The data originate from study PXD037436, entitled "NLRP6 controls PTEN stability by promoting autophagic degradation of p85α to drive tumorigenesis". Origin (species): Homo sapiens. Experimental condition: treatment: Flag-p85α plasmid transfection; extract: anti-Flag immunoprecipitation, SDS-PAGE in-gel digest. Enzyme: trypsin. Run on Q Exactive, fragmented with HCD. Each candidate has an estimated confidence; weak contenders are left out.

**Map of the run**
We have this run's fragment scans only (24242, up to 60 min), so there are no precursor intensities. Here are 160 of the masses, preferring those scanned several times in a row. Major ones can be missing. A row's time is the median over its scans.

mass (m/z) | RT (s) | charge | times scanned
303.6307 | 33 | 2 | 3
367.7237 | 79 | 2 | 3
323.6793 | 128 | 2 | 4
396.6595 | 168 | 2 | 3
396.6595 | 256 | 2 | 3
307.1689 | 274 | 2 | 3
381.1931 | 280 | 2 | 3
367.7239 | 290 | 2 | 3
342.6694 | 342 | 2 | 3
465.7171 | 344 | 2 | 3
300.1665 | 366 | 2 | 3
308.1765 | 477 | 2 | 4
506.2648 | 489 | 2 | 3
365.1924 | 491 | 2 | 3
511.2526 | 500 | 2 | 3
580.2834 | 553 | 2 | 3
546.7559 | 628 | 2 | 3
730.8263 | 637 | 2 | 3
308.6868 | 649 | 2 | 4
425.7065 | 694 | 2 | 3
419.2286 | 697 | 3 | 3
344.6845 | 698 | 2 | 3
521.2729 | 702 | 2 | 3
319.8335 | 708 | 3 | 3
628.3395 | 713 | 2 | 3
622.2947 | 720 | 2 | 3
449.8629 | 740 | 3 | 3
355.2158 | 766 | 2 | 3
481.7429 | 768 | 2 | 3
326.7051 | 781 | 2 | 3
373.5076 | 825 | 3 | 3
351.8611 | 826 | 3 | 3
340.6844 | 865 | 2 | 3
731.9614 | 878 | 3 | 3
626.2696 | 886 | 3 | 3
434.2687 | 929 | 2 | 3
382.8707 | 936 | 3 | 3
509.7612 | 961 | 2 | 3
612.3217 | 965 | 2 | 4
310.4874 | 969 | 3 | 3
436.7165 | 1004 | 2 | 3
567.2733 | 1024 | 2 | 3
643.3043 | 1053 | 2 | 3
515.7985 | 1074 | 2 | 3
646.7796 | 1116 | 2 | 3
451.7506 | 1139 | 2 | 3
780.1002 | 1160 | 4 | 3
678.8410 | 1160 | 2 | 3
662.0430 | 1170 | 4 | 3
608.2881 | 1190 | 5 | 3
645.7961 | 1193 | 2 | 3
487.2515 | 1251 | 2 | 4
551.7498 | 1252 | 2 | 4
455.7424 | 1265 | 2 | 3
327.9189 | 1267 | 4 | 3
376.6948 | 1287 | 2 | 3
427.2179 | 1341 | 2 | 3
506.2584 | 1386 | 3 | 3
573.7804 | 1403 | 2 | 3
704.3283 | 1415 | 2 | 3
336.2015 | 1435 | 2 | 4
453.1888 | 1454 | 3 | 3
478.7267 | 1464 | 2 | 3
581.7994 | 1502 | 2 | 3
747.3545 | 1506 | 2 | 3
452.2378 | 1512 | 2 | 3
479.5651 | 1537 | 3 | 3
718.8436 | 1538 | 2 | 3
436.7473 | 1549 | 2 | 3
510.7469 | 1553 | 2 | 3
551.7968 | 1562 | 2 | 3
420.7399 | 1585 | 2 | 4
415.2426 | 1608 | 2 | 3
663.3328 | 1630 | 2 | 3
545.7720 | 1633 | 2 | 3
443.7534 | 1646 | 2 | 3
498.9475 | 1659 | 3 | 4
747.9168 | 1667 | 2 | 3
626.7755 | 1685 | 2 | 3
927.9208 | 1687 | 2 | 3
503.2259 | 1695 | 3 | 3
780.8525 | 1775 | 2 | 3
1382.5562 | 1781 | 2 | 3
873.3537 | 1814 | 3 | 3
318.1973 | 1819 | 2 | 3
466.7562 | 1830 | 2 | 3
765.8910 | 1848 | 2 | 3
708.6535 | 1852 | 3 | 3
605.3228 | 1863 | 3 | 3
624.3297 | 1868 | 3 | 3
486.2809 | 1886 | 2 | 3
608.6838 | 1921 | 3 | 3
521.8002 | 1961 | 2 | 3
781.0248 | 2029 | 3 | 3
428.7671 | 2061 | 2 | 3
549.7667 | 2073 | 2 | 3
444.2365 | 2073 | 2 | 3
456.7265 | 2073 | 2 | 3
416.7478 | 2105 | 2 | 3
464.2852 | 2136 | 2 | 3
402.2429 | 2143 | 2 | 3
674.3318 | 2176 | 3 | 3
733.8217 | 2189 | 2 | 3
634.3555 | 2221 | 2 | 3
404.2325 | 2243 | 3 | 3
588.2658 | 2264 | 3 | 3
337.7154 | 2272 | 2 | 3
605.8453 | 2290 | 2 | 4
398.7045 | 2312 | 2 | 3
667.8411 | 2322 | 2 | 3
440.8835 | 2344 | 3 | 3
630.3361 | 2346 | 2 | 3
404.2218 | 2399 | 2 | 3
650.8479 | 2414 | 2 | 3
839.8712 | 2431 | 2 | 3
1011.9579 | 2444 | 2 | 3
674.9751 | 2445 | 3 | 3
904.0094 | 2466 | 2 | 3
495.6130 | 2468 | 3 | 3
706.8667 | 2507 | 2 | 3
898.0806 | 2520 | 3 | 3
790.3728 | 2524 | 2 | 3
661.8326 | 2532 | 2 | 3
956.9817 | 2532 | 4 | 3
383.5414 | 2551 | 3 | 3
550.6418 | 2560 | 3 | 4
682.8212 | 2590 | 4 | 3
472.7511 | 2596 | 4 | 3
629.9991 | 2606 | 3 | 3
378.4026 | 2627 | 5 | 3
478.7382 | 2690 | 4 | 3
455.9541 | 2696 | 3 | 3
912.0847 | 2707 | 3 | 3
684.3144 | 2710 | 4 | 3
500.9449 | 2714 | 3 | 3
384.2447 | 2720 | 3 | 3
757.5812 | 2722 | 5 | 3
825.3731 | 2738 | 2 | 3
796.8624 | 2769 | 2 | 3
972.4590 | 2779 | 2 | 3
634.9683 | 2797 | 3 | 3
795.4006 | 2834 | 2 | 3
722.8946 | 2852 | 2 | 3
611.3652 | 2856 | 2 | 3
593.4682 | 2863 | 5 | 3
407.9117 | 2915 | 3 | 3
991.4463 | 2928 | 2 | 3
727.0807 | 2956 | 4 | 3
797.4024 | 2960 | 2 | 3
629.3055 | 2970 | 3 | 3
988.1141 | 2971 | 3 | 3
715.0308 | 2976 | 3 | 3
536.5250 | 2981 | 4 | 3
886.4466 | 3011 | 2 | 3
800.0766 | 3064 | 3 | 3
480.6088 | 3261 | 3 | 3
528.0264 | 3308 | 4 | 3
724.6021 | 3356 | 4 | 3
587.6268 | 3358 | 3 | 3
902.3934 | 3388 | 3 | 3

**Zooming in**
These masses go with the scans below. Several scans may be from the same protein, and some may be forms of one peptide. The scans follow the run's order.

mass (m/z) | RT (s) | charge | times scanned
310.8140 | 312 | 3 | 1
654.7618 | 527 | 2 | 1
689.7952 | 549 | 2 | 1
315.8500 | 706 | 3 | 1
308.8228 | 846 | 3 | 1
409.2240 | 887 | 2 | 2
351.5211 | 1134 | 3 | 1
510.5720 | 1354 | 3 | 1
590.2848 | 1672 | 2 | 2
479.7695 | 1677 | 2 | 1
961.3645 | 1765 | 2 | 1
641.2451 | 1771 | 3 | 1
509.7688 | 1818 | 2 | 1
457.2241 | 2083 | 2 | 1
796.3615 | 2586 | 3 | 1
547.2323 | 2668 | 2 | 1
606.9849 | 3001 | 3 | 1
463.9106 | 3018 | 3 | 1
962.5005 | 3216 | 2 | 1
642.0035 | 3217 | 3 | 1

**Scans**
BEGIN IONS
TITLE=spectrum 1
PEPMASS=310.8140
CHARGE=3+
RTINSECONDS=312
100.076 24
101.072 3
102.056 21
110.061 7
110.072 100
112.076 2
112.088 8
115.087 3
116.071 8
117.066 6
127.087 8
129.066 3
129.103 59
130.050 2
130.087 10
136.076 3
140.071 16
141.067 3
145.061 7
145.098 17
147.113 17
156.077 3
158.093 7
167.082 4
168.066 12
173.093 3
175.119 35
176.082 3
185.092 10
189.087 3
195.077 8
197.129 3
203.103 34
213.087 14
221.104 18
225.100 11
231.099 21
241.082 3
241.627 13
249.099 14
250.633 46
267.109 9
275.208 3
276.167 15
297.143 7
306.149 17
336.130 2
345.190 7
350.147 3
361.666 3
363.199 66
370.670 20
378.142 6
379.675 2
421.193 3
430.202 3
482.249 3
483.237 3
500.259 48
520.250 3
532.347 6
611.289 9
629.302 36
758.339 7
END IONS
Ions assigned: y1+ +R at 175.119, y2+ +T at 276.167, y3+ +S at 363.199, y4+ +H at 500.259, y4++ at 250.633, y5+ +E at 629.302, y6+ +E at 758.339, y6++ at 379.675, y7++ +T at 430.202, b2+ +AT at 173.093, y1-NH3+ at 158.093, y3-H2O+ at 345.190, y4-H2O+ at 482.249, y4-NH3+ at 483.237, y4-H2O++ at 241.627, y5-H2O+ at 611.289, y5-H2O++ at 306.149, y6-H2O++ at 370.670, y7-H2O++ at 421.193, a2+ at 145.098, internal ST at 189.087, internal TE-CO at 203.103, internal TE-H2O at 213.087, internal HS at 225.100, internal TE at 231.099, internal EH-H2O at 249.099, internal EH at 267.109, immonium E at 102.056, immonium H at 110.072, immonium R-NH3 at 112.088
Call: ATEEHSTR
Chance of being right: 0.99

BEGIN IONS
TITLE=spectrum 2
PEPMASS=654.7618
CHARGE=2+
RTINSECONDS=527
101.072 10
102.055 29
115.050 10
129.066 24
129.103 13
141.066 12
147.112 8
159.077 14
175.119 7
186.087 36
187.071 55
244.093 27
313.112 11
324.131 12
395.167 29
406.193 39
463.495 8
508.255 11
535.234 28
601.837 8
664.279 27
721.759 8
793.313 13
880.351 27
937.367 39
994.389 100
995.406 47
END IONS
Ions assigned: y1+ +K at 147.112, y4+ +GSD at 406.193, y5+ +E at 535.234, y6+ +E at 664.279, y7+ +E at 793.313, y8+ +S at 880.351, y9+ +G at 937.367, y10+ +G at 994.389, b2+ +AG at 129.066, b3+ +G at 186.087, y1-H2O+ at 129.103, a2+ at 101.072, internal GG at 115.050, internal GE-CO at 159.077, internal GE at 187.071, internal GGE at 244.093, immonium E at 102.055
Call: AGGEGGSEEEGSDK
Chance of being right: 0.99

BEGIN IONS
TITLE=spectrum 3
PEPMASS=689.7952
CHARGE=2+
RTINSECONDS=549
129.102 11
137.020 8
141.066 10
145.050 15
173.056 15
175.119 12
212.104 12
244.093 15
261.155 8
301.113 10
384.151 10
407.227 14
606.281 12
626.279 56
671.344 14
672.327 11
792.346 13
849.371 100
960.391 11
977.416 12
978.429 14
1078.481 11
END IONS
Ions assigned: y1+ +R at 175.119, y5+ at 606.281, y7+ +GE at 792.346, y8+ +G at 849.371, y9+ +Q at 977.416, y10+ +T at 1078.481, b2+ +DG at 173.056, b3+ +A at 244.093, b4+ +G at 301.113, y9-NH3+ at 960.391, b5-H2O+ at 384.151
Call: DGAGTQGGEESQSR
Chance of being right: 0.99

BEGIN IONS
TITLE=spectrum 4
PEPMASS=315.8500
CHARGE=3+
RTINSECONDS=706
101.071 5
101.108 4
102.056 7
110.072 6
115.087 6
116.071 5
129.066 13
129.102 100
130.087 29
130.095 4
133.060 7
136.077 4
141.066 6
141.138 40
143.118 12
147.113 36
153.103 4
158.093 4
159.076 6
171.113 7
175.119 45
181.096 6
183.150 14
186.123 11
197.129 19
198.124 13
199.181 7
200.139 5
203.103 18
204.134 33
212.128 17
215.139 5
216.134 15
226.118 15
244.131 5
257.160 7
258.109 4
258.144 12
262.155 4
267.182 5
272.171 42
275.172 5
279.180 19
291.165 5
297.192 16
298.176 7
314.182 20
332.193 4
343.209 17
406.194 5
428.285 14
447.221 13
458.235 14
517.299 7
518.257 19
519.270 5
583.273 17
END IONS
Ions assigned: y1+ +K at 147.113, y2+ +G at 204.134, y3+ +Q at 332.193, y4+ +D at 447.221, y5+ +A at 518.257, b2+ +KS at 216.134, b4+ +VL at 428.285, y1-H2O+ at 129.102, y1-NH3+ at 130.087, y2-H2O+ at 186.123, y3-H2O+ at 314.182, b2-H2O+ at 198.124, b3-H2O+ at 297.192, b3-NH3+ at 298.176, a1+ at 101.108, immonium Q at 101.071
Call: KSVLADQGK
Chance of being right: 0.99

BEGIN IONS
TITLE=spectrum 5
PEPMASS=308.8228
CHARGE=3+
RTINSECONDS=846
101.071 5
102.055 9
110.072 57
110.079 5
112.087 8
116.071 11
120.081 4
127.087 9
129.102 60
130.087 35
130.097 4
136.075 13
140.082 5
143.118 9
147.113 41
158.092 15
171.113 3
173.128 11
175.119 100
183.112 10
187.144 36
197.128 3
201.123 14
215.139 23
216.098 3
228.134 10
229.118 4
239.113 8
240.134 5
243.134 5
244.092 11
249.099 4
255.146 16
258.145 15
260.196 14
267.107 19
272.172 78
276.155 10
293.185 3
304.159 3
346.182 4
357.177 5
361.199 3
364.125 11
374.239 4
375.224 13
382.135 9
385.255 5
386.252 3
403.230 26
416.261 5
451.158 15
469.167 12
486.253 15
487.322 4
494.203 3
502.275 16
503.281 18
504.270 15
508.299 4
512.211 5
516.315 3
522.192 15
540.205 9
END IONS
Ions assigned: y1+ +R at 175.119, y2+ +P at 272.172, y3+ +I at 385.255, b2+ +HE at 267.107, b3+ +D at 382.135, b4+ +S at 469.167, b5+ +A at 540.205, y1-NH3+ at 158.092, y2-NH3+ at 255.146, b2-H2O+ at 249.099, b3-H2O+ at 364.125, b4-H2O+ at 451.158, b5-H2O+ at 522.192, a2+ at 239.113, a5+ at 512.211, immonium E at 102.055, immonium H at 110.072, immonium R-NH3 at 112.087
Call: HEDSAIPR
Chance of being right: 0.99

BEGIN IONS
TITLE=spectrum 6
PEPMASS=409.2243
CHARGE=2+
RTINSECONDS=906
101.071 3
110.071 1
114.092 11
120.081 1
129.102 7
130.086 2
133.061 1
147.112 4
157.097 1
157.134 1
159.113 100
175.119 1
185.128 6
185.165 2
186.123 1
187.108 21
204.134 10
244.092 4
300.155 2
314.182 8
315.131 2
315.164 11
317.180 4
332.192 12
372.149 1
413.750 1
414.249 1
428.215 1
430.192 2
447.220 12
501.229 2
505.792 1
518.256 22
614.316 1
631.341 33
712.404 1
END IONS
Relative to scan 4, this peptide measures about 128.09 Da lighter. Shared peaks include scan 4's y1+, y2+, y3+, y4+ and y5+.
Ions assigned: y1+ +K at 147.112, y2+ +G at 204.134, y3+ +Q at 332.192, y4+ +D at 447.220, y5+ +A at 518.256, y6+ +L at 631.341, b2+ +SV at 187.108, b6+ at 614.316, y1-H2O+ at 129.102, y1-NH3+ at 130.086, y2-H2O+ at 186.123, y3-H2O+ at 314.182, y3-NH3+ at 315.164, y4-NH3+ at 430.192, y5-NH3+ at 501.229, y7-H2O+ at 712.404, a2+ at 159.113, internal LA-CO at 157.134, internal LA at 185.128, internal DQ at 244.092, internal LAD at 300.155, internal ADQ at 315.131, internal ADQG at 372.149, internal LADQ at 428.215, immonium Q at 101.071
Call: SVLADQGK
Chance of being right: 0.99

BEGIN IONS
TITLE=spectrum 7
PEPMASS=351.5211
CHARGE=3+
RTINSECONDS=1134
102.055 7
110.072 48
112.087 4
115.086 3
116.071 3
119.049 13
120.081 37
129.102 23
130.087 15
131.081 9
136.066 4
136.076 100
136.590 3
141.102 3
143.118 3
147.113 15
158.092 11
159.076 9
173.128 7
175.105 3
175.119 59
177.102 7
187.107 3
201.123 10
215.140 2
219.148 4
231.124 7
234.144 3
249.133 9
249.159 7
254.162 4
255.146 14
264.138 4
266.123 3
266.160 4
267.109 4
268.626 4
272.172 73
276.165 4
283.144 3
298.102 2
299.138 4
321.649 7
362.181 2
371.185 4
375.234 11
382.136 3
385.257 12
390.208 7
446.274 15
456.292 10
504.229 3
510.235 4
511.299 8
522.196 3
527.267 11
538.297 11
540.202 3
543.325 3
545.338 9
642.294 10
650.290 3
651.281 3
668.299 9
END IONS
Compared with scan 5, the neutral mass is about 128.09 Da heavier. The peaks in common include that scan's y1+, y2+ and y3+. Moved by the same mass: that scan's b3+ to 510.235 (b4+ here), b5+ to 668.299 (b6+ here).
Ions assigned: y1+ +R at 175.119, y2+ +P at 272.172, y2++ at 136.590, y3+ +I at 385.257, y4+ +A at 456.292, y5+ +S at 543.325, b2+ +KH at 266.160, b4+ +ED at 510.235, b5++ +S at 299.138, b6+ +A at 668.299, y1-NH3+ at 158.092, y2-H2O+ at 254.162, y2-NH3+ at 255.146, b2-NH3+ at 249.133, b6-H2O+ at 650.290, internal HED at 382.136, immonium E at 102.055, immonium H at 110.072, immonium R-NH3 at 112.087
Call: KHEDSAIPR
Chance of being right: 0.99

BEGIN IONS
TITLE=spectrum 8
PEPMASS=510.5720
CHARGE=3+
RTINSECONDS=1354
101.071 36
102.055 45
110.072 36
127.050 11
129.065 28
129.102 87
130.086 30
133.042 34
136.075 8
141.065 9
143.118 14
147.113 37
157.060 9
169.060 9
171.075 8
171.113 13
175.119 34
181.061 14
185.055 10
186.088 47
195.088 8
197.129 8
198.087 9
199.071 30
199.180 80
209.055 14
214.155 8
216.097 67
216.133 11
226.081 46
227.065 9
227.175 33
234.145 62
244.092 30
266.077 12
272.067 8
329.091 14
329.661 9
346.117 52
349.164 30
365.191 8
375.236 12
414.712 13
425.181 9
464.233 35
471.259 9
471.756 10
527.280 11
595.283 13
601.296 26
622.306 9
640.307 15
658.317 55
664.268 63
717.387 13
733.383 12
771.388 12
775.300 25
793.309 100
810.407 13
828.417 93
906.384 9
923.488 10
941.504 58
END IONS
Ions assigned: y1+ +K at 147.113, y2+ +S at 234.145, y4+ +TE at 464.233, y5+ +H at 601.296, y6+ +G at 658.317, y6++ at 329.661, y7+ +L at 771.388, y8+ +G at 828.417, y8++ at 414.712, y9+ +L at 941.504, y9++ at 471.259, b2+ +NE at 244.092, y1-H2O+ at 129.102, y1-NH3+ at 130.086, y2-H2O+ at 216.133, y6-H2O+ at 640.307, y8-H2O+ at 810.407, y9-H2O+ at 923.488, b2-H2O+ at 226.081, b2-NH3+ at 227.065, a2+ at 216.097, internal C[Carbamidomethyl]GQ at 346.117, internal GLGH at 365.191, internal GHTE at 425.181, immonium Q at 101.071, immonium E at 102.055, immonium H at 110.072, immonium C(cam) at 133.042
Call: NEC[Carbamidomethyl]GQLGLGHTESK
Chance of being right: 0.99

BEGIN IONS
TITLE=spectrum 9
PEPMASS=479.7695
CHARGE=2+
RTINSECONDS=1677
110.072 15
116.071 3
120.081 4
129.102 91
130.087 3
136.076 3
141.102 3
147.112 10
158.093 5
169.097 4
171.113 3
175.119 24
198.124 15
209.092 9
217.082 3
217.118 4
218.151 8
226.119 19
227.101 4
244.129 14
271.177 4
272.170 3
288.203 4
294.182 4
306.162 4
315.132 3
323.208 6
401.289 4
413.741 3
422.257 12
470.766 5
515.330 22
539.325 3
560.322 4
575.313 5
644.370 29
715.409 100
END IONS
Ions assigned: y1+ +R at 175.119, y2+ +L at 288.203, y5+ +LEN at 644.370, y6+ +A at 715.409, b2+ +KD at 244.129, y1-NH3+ at 158.093, y2-NH3+ at 271.177, b2-H2O+ at 226.119, b2-NH3+ at 227.101, precursor-H2O++ at 470.766
Call: KDALENLR
Chance of being right: 0.95

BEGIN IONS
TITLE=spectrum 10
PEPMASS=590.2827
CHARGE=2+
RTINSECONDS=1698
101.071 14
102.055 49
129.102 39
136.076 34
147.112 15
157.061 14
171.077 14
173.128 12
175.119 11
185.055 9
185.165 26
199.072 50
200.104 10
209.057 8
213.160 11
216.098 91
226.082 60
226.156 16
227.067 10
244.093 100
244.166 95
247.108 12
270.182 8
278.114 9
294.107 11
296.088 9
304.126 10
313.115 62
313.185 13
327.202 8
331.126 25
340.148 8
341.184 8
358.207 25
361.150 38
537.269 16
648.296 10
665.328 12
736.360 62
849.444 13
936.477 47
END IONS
Ions assigned: y1+ +K at 147.112, y6+ at 736.360, y7+ +L at 849.444, y8+ +S at 936.477, b2+ +QD at 244.093, b3+ +S at 331.126, y1-H2O+ at 129.102, b2-H2O+ at 226.082, b2-NH3+ at 227.067, b3-H2O+ at 313.115, a1+ at 101.071, a2+ at 216.098, immonium E at 102.055
Call: QDSLM[Oxidation]AEELK
Chance of being right: 0.90

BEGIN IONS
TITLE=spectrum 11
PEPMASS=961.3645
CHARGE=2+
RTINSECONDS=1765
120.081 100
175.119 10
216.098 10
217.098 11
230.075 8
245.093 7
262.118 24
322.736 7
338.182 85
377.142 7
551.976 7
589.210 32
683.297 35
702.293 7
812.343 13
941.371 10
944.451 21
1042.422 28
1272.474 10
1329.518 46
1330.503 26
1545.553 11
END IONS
Ions assigned: y1+ +R at 175.119, y2+ +Y at 338.182, y5+ +TED at 683.297, y6+ +E at 812.343, y7+ +E at 941.371, y8+ +T at 1042.422, y10+ +DD at 1272.474, y11+ +G at 1329.518, y13+ +SE at 1545.553, b2+ +FN at 262.118, b3+ +D at 377.142, b2-NH3+ at 245.093, internal ND at 230.075, immonium F at 120.081
Call: FNDSEGDDTEETEDYR
Chance of being right: 0.99

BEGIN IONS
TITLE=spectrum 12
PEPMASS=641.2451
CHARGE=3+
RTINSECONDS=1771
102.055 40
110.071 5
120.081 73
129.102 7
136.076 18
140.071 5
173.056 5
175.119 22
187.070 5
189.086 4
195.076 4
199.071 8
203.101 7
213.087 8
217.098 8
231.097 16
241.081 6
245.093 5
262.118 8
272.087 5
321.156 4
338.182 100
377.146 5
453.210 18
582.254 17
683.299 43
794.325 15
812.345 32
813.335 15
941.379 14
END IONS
The same neutral mass as scan 11, in a different charge state and at about the same time. The peaks in common include scan 11's b2+, b3+, y1+, y2+, y5+, y6+ and y7+.
Ions assigned: y1+ +R at 175.119, y2+ +Y at 338.182, y3+ +D at 453.210, y4+ +E at 582.254, y5+ +T at 683.299, y6+ +E at 812.345, y7+ +E at 941.379, b2+ +FN at 262.118, b3+ +D at 377.146, y2-NH3+ at 321.156, y6-H2O+ at 794.325, b2-NH3+ at 245.093, internal GD at 173.056, internal EG at 187.070, internal TE-CO at 203.101, internal TE-H2O at 213.087, internal TE at 231.097, immonium E at 102.055, immonium F at 120.081, immonium Y at 136.076
Call: FNDSEGDDTEETEDYR
Chance of being right: 0.99

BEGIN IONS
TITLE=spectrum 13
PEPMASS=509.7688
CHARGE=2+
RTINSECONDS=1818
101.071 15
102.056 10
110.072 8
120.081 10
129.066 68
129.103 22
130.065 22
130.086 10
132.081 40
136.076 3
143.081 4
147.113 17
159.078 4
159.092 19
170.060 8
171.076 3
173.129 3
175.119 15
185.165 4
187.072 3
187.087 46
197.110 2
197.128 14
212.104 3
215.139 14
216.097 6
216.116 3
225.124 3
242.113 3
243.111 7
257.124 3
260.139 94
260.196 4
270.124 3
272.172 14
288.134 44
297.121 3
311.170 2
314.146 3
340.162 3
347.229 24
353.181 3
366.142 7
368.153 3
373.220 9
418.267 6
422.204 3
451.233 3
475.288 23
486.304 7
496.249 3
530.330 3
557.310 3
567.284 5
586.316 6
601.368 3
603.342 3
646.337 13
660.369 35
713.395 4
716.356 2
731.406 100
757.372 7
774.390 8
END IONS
Ions assigned: y1+ +K at 147.113, y2+ +L at 260.196, y3+ +S at 347.229, y4+ +A at 418.267, y5+ +G at 475.288, y6+ +Q at 603.342, y7+ +G at 660.369, y8+ +A at 731.406, b2+ +TW at 288.134, y1-H2O+ at 129.103, y1-NH3+ at 130.086, y6-NH3+ at 586.316, y8-H2O+ at 713.395, b2-H2O+ at 270.124, a2+ at 260.139, internal AG at 129.066, internal AS at 159.078, internal GAS at 216.097, internal GQG at 243.111, internal AGQ at 257.124, internal AGQG at 314.146, immonium Q at 101.071, immonium W at 159.092
Call: TWAGQGASLK
Chance of being right: 0.99

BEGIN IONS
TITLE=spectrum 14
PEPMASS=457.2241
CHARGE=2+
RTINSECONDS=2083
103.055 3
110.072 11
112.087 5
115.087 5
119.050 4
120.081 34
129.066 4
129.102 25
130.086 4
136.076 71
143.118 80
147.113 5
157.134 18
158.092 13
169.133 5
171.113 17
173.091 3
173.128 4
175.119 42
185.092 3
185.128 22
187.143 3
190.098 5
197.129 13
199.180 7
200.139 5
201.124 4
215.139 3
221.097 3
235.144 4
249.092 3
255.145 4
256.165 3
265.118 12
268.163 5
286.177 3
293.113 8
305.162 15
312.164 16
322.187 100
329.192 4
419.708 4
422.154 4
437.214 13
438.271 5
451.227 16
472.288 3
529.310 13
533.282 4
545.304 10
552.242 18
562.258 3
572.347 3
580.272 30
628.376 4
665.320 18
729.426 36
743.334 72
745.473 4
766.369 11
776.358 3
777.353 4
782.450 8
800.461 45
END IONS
Ions assigned: y1+ +R at 175.119, y2+ +F at 322.187, y3+ +E at 451.227, y4+ +E at 580.272, y5+ +Y at 743.334, b2+ +AV at 171.113, y1-NH3+ at 158.092, y2-NH3+ at 305.162, y4-H2O+ at 562.258, a2+ at 143.118, internal YE-CO at 265.118, internal YE at 293.113, internal YEE at 422.154, immonium R-NH3 at 112.087, immonium F at 120.081, immonium Y at 136.076
Call: AVYEEFR
Chance of being right: 0.98

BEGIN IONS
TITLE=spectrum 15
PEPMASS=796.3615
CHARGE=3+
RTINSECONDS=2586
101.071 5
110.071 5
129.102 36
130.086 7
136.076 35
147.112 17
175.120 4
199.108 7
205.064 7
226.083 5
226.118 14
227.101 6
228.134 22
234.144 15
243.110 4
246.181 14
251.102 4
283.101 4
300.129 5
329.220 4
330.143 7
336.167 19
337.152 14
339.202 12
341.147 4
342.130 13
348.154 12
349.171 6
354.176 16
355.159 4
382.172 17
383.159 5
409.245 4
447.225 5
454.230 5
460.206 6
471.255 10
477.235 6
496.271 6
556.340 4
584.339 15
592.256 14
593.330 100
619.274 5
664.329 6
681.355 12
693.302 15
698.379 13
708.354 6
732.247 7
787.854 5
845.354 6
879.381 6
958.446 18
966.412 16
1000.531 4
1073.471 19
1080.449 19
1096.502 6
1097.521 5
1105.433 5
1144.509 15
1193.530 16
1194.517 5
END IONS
Ions assigned: y1+ +K at 147.112, y2+ +V at 246.181, y3+ +Y at 409.245, y4+ +S at 496.271, y5+ +P at 593.330, y6+ +D at 708.354, y8+ +YS at 958.446, y9+ +D at 1073.471, y10+ +A at 1144.509, y15++ at 845.354, b4+ at 471.255, b5+ +I at 584.339, b6+ +N at 698.379, y1-H2O+ at 129.102, y1-NH3+ at 130.086, b2-H2O+ at 226.118, b2-NH3+ at 227.101, b3-H2O+ at 339.202, b4-NH3+ at 454.230, b6-NH3+ at 681.355, b14-H2O++ at 787.854, a3+ at 329.220, a5+ at 556.340, internal GM[Oxidation] at 205.064, internal LN at 228.134, internal YS at 251.102, internal PSY-H2O at 330.143, internal NPE at 341.147, internal PED at 342.130, internal PSY at 348.154, internal PSYV at 447.225, immonium Y at 136.076
Call: DKLNINPEDGM[Oxidation]ADYSDPSYVK
Chance of being right: 0.99

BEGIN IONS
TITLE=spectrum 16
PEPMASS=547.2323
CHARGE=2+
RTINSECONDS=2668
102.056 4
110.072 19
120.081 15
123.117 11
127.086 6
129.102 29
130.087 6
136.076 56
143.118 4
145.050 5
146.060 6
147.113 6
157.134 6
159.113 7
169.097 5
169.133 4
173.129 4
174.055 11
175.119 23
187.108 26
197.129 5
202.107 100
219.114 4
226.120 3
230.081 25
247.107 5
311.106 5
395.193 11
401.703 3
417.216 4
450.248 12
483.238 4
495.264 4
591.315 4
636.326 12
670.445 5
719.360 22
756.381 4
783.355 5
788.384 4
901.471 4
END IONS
Ions assigned: y1+ +R at 175.119, y3+ +FQ at 450.248, y4+ +W at 636.326, y5+ +M[Oxidation] at 783.355, b2+ +YM[Oxidation] at 311.106, y5-CH4SO+ at 719.360, b2-CH4SO+ at 247.107, immonium F at 120.081, immonium Y at 136.076
Call: YM[Oxidation]M[Oxidation]WFQR
Chance of being right: 0.98

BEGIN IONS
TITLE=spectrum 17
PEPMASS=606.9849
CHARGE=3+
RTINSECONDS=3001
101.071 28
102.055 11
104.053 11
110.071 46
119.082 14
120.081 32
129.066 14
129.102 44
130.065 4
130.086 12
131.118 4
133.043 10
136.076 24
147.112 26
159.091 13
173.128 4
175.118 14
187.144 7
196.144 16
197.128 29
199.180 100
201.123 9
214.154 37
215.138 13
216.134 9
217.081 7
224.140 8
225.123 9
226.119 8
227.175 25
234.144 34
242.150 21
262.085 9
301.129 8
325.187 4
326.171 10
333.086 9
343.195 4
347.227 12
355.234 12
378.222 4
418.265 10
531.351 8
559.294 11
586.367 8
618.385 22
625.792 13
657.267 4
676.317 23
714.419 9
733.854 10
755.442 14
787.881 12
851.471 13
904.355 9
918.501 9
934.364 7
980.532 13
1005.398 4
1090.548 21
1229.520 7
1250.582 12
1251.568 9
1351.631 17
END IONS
Ions assigned: y1+ +K at 147.112, y2+ +S at 234.144, y3+ +L at 347.227, y4+ +A at 418.265, y5+ +L at 531.351, y6+ +S at 618.385, y7+ +H at 755.442, y7++ at 378.222, y8+ +Y at 918.501, y10+ +GD at 1090.548, y11+ +C[Carbamidomethyl] at 1250.582, y11++ at 625.792, y12+ +T at 1351.631, y12++ at 676.317, b2+ +II at 227.175, b3+ +Q at 355.234, y1-H2O+ at 129.102, y1-NH3+ at 130.086, y2-H2O+ at 216.134, y4-NH3++ at 201.123, y14-H2O++ at 787.881, a2+ at 199.180, internal IT-CO at 187.144, internal IT-H2O at 197.128, internal IQ-CO at 214.154, internal IT at 215.138, internal IQ at 242.150, internal TC[Carbamidomethyl] at 262.085, internal YH at 301.129, internal QIT-H2O at 325.187, internal C[Carbamidomethyl]GD at 333.086, internal QIT at 343.195, immonium Q at 101.071, immonium H at 110.071, immonium C(cam) at 133.043, immonium Y at 136.076
Call: IIQITC[Carbamidomethyl]GDYHSLALSK
Chance of being right: 0.99

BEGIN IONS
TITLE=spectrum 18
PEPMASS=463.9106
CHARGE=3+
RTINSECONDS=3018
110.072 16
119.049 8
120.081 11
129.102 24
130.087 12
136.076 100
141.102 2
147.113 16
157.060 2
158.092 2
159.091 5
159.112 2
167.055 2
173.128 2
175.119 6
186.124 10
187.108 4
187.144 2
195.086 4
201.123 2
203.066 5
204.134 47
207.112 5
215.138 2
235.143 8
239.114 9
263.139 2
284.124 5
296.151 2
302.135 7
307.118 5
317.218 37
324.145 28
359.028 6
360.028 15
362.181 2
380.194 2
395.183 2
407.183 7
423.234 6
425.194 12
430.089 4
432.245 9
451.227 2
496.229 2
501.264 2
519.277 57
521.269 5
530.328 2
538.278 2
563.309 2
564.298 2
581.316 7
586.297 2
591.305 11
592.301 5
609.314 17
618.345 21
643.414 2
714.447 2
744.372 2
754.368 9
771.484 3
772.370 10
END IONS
Ions assigned: y1+ +K at 147.113, y2+ +G at 204.134, y3+ +L at 317.218, y3++ at 159.112, y4+ +D at 432.245, y5+ +S at 519.277, y6+ +V at 618.345, b2+ +WH at 324.145, b3+ +T at 425.194, b4+ +L at 538.278, b5+ +A at 609.314, y1-H2O+ at 129.102, y1-NH3+ at 130.087, y2-H2O+ at 186.124, y2-NH3+ at 187.108, y5-H2O+ at 501.264, b3-H2O+ at 407.183, b5-H2O+ at 591.305, b6-H2O+ at 754.368, a2+ at 296.151, a5+ at 581.316, internal TL-CO at 187.144, internal SD at 203.066, internal TL at 215.138, internal YV-CO at 235.143, internal HT at 239.114, internal YV at 263.139, internal VSD-H2O at 284.124, internal VSD at 302.135, internal HTLA at 423.234, immonium H at 110.072, immonium Y at 136.076, immonium W at 159.091
Call: WHTLAYVSDLGK
Chance of being right: 0.99

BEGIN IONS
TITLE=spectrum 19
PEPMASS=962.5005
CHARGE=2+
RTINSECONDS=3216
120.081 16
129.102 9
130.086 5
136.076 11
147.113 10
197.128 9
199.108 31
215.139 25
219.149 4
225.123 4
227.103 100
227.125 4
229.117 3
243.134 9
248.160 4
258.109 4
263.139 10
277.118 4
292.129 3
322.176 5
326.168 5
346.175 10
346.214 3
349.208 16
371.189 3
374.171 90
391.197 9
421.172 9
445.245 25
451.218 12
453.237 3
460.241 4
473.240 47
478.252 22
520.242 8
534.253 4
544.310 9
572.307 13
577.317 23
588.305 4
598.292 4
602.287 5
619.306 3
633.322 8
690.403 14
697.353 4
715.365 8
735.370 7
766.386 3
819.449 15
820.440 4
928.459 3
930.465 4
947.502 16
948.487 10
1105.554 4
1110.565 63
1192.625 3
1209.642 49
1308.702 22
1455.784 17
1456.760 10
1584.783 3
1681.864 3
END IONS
Ions assigned: y1+ +K at 147.113, y2+ +T at 248.160, y3+ +T at 349.208, y4+ +E at 478.252, y5+ +V at 577.317, y6+ +I at 690.403, y7+ +E at 819.449, y8+ +Q at 947.502, y9+ +Y at 1110.565, y10+ +V at 1209.642, y11+ +V at 1308.702, y12+ +F at 1455.784, y14+ +PE at 1681.864, b2+ +EL at 243.134, b6+ at 715.365, b9+ +VYQ at 1105.554, y1-H2O+ at 129.102, y1-NH3+ at 130.086, y4-H2O+ at 460.241, b2-H2O+ at 225.123, b3-H2O+ at 322.176, b4-H2O+ at 451.218, b5-H2O+ at 598.292, b6-H2O+ at 697.353, a2+ at 215.139, internal PE-CO at 199.108, internal PE at 227.103, internal VE at 229.117, internal QE at 258.109, internal VY at 263.139, internal EF at 277.118, internal YQ at 292.129, internal FVV at 346.214, internal QEI at 371.189, internal PEF at 374.171, internal VYQ at 391.197, internal YQE at 421.172, internal PEFV at 473.240, internal VYQE at 520.242, internal YQEI at 534.253, internal PEFVV at 572.307, internal PEFVVY at 735.370, immonium F at 120.081, immonium Y at 136.076
Call: ELPEFVVYQEIVETTK
Chance of being right: 0.99

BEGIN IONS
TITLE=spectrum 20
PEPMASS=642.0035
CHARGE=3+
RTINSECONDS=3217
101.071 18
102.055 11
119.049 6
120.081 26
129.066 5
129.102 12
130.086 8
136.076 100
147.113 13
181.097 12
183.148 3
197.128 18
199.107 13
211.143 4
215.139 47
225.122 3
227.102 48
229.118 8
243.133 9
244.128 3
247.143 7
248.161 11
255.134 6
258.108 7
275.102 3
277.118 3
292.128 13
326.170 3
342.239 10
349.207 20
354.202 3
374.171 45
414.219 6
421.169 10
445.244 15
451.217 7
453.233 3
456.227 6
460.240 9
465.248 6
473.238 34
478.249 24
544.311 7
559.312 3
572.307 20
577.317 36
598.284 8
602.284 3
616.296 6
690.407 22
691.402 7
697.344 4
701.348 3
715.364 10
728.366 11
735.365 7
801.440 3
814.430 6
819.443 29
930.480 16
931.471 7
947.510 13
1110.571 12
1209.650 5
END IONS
The same neutral mass as scan 19, in a different charge state and at about the same time. Recurring here: scan 19's y3+, y4+, y5+, y6+, y7+, y8+, y9+ and y10+.
Ions assigned: y1+ +K at 147.113, y2+ +T at 248.161, y3+ +T at 349.207, y4+ +E at 478.249, y5+ +V at 577.317, y6+ +I at 690.407, y7+ +E at 819.443, y8+ +Q at 947.510, y9+ +Y at 1110.571, y10+ +V at 1209.650, b2+ +EL at 243.133, b5+ +PEF at 616.296, b6+ +V at 715.364, b7+ +V at 814.430, y1-H2O+ at 129.102, y1-NH3+ at 130.086, y4-H2O+ at 460.240, y5-H2O+ at 559.312, y7-H2O+ at 801.440, y8-NH3+ at 930.480, y8-H2O++ at 465.248, b2-H2O+ at 225.122, b4-H2O+ at 451.217, b5-H2O+ at 598.284, b6-H2O+ at 697.344, a1+ at 102.055, a2+ at 215.139, internal LP-CO at 183.148, internal PE-CO at 199.107, internal LP at 211.143, internal PE at 227.102, internal VE at 229.118, internal FV at 247.143, internal QE at 258.108, internal EF at 277.118, internal YQ at 292.128, internal PEF at 374.171, internal YQE at 421.169, internal PEFV at 473.238, internal PEFVV at 572.307, internal PEFVVY at 735.365, immonium Q at 101.071, immonium F at 120.081, immonium Y at 136.076
Call: ELPEFVVYQEIVETTK
Chance of being right: 0.99

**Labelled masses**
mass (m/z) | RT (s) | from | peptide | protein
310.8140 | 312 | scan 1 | ATEEHSTR | BCLAF1
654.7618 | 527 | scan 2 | AGGEGGSEEEGSDK | NEFM
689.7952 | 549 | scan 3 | DGAGTQGGEESQSR | TRIM56
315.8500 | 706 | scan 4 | KSVLADQGK | BCLAF1
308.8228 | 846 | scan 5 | HEDSAIPR | CDC5L
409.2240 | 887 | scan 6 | SVLADQGK | BCLAF1
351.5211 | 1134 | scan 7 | KHEDSAIPR | CDC5L
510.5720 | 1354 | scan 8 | NEC[Carbamidomethyl]GQLGLGHTESK | HERC5
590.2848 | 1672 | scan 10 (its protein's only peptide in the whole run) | QDSLM[Oxidation]AEELK | LHFPL3 (rests on one peptide)
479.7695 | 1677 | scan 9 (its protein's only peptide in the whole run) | KDALENLR | BCL10 (rests on one peptide)
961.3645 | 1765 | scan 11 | FNDSEGDDTEETEDYR | BCLAF1
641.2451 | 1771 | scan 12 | FNDSEGDDTEETEDYR | BCLAF1
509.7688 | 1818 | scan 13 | TWAGQGASLK | DHX37
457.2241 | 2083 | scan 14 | AVYEEFR | HERC5 (or a close relative)
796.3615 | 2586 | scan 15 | DKLNINPEDGM[Oxidation]ADYSDPSYVK | CDC5L
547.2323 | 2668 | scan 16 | YM[Oxidation]M[Oxidation]WFQR | CNOT3
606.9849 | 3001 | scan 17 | IIQITC[Carbamidomethyl]GDYHSLALSK | HERC5
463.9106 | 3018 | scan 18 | WHTLAYVSDLGK | HERC5
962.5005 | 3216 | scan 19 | ELPEFVVYQEIVETTK | DHX37
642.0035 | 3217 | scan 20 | ELPEFVVYQEIVETTK | DHX37

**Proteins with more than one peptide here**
- Scans 1, 4, 6, 11 and 12: 4 peptides of Bcl-2-associated transcription factor 1 (BCLAF1, Q9NYF8). These scans cover residues 394-409, 413-421 and 638-645 of its 920 residues.
- Scans 5, 7 and 15: 3 peptides of Cell division cycle 5-like protein (CDC5L, Q99459). These scans cover residues 446-466 and 757-765 of its 802 residues.
- Scans 8, 14, 17 and 18: 4 peptides of E3 ISG15--protein ligase HERC5 (HERC5, Q9UII4). These scans cover residues 140-155, 218-231, 305-316 and 879-885 of its 1024 residues. 1 of the peptides could also come from a close relative.
- Scans 13, 19 and 20: 2 peptides of Probable ATP-dependent RNA helicase DHX37 (DHX37, Q8IY37). These scans cover residues 842-851 and 975-990 of its 1157 residues.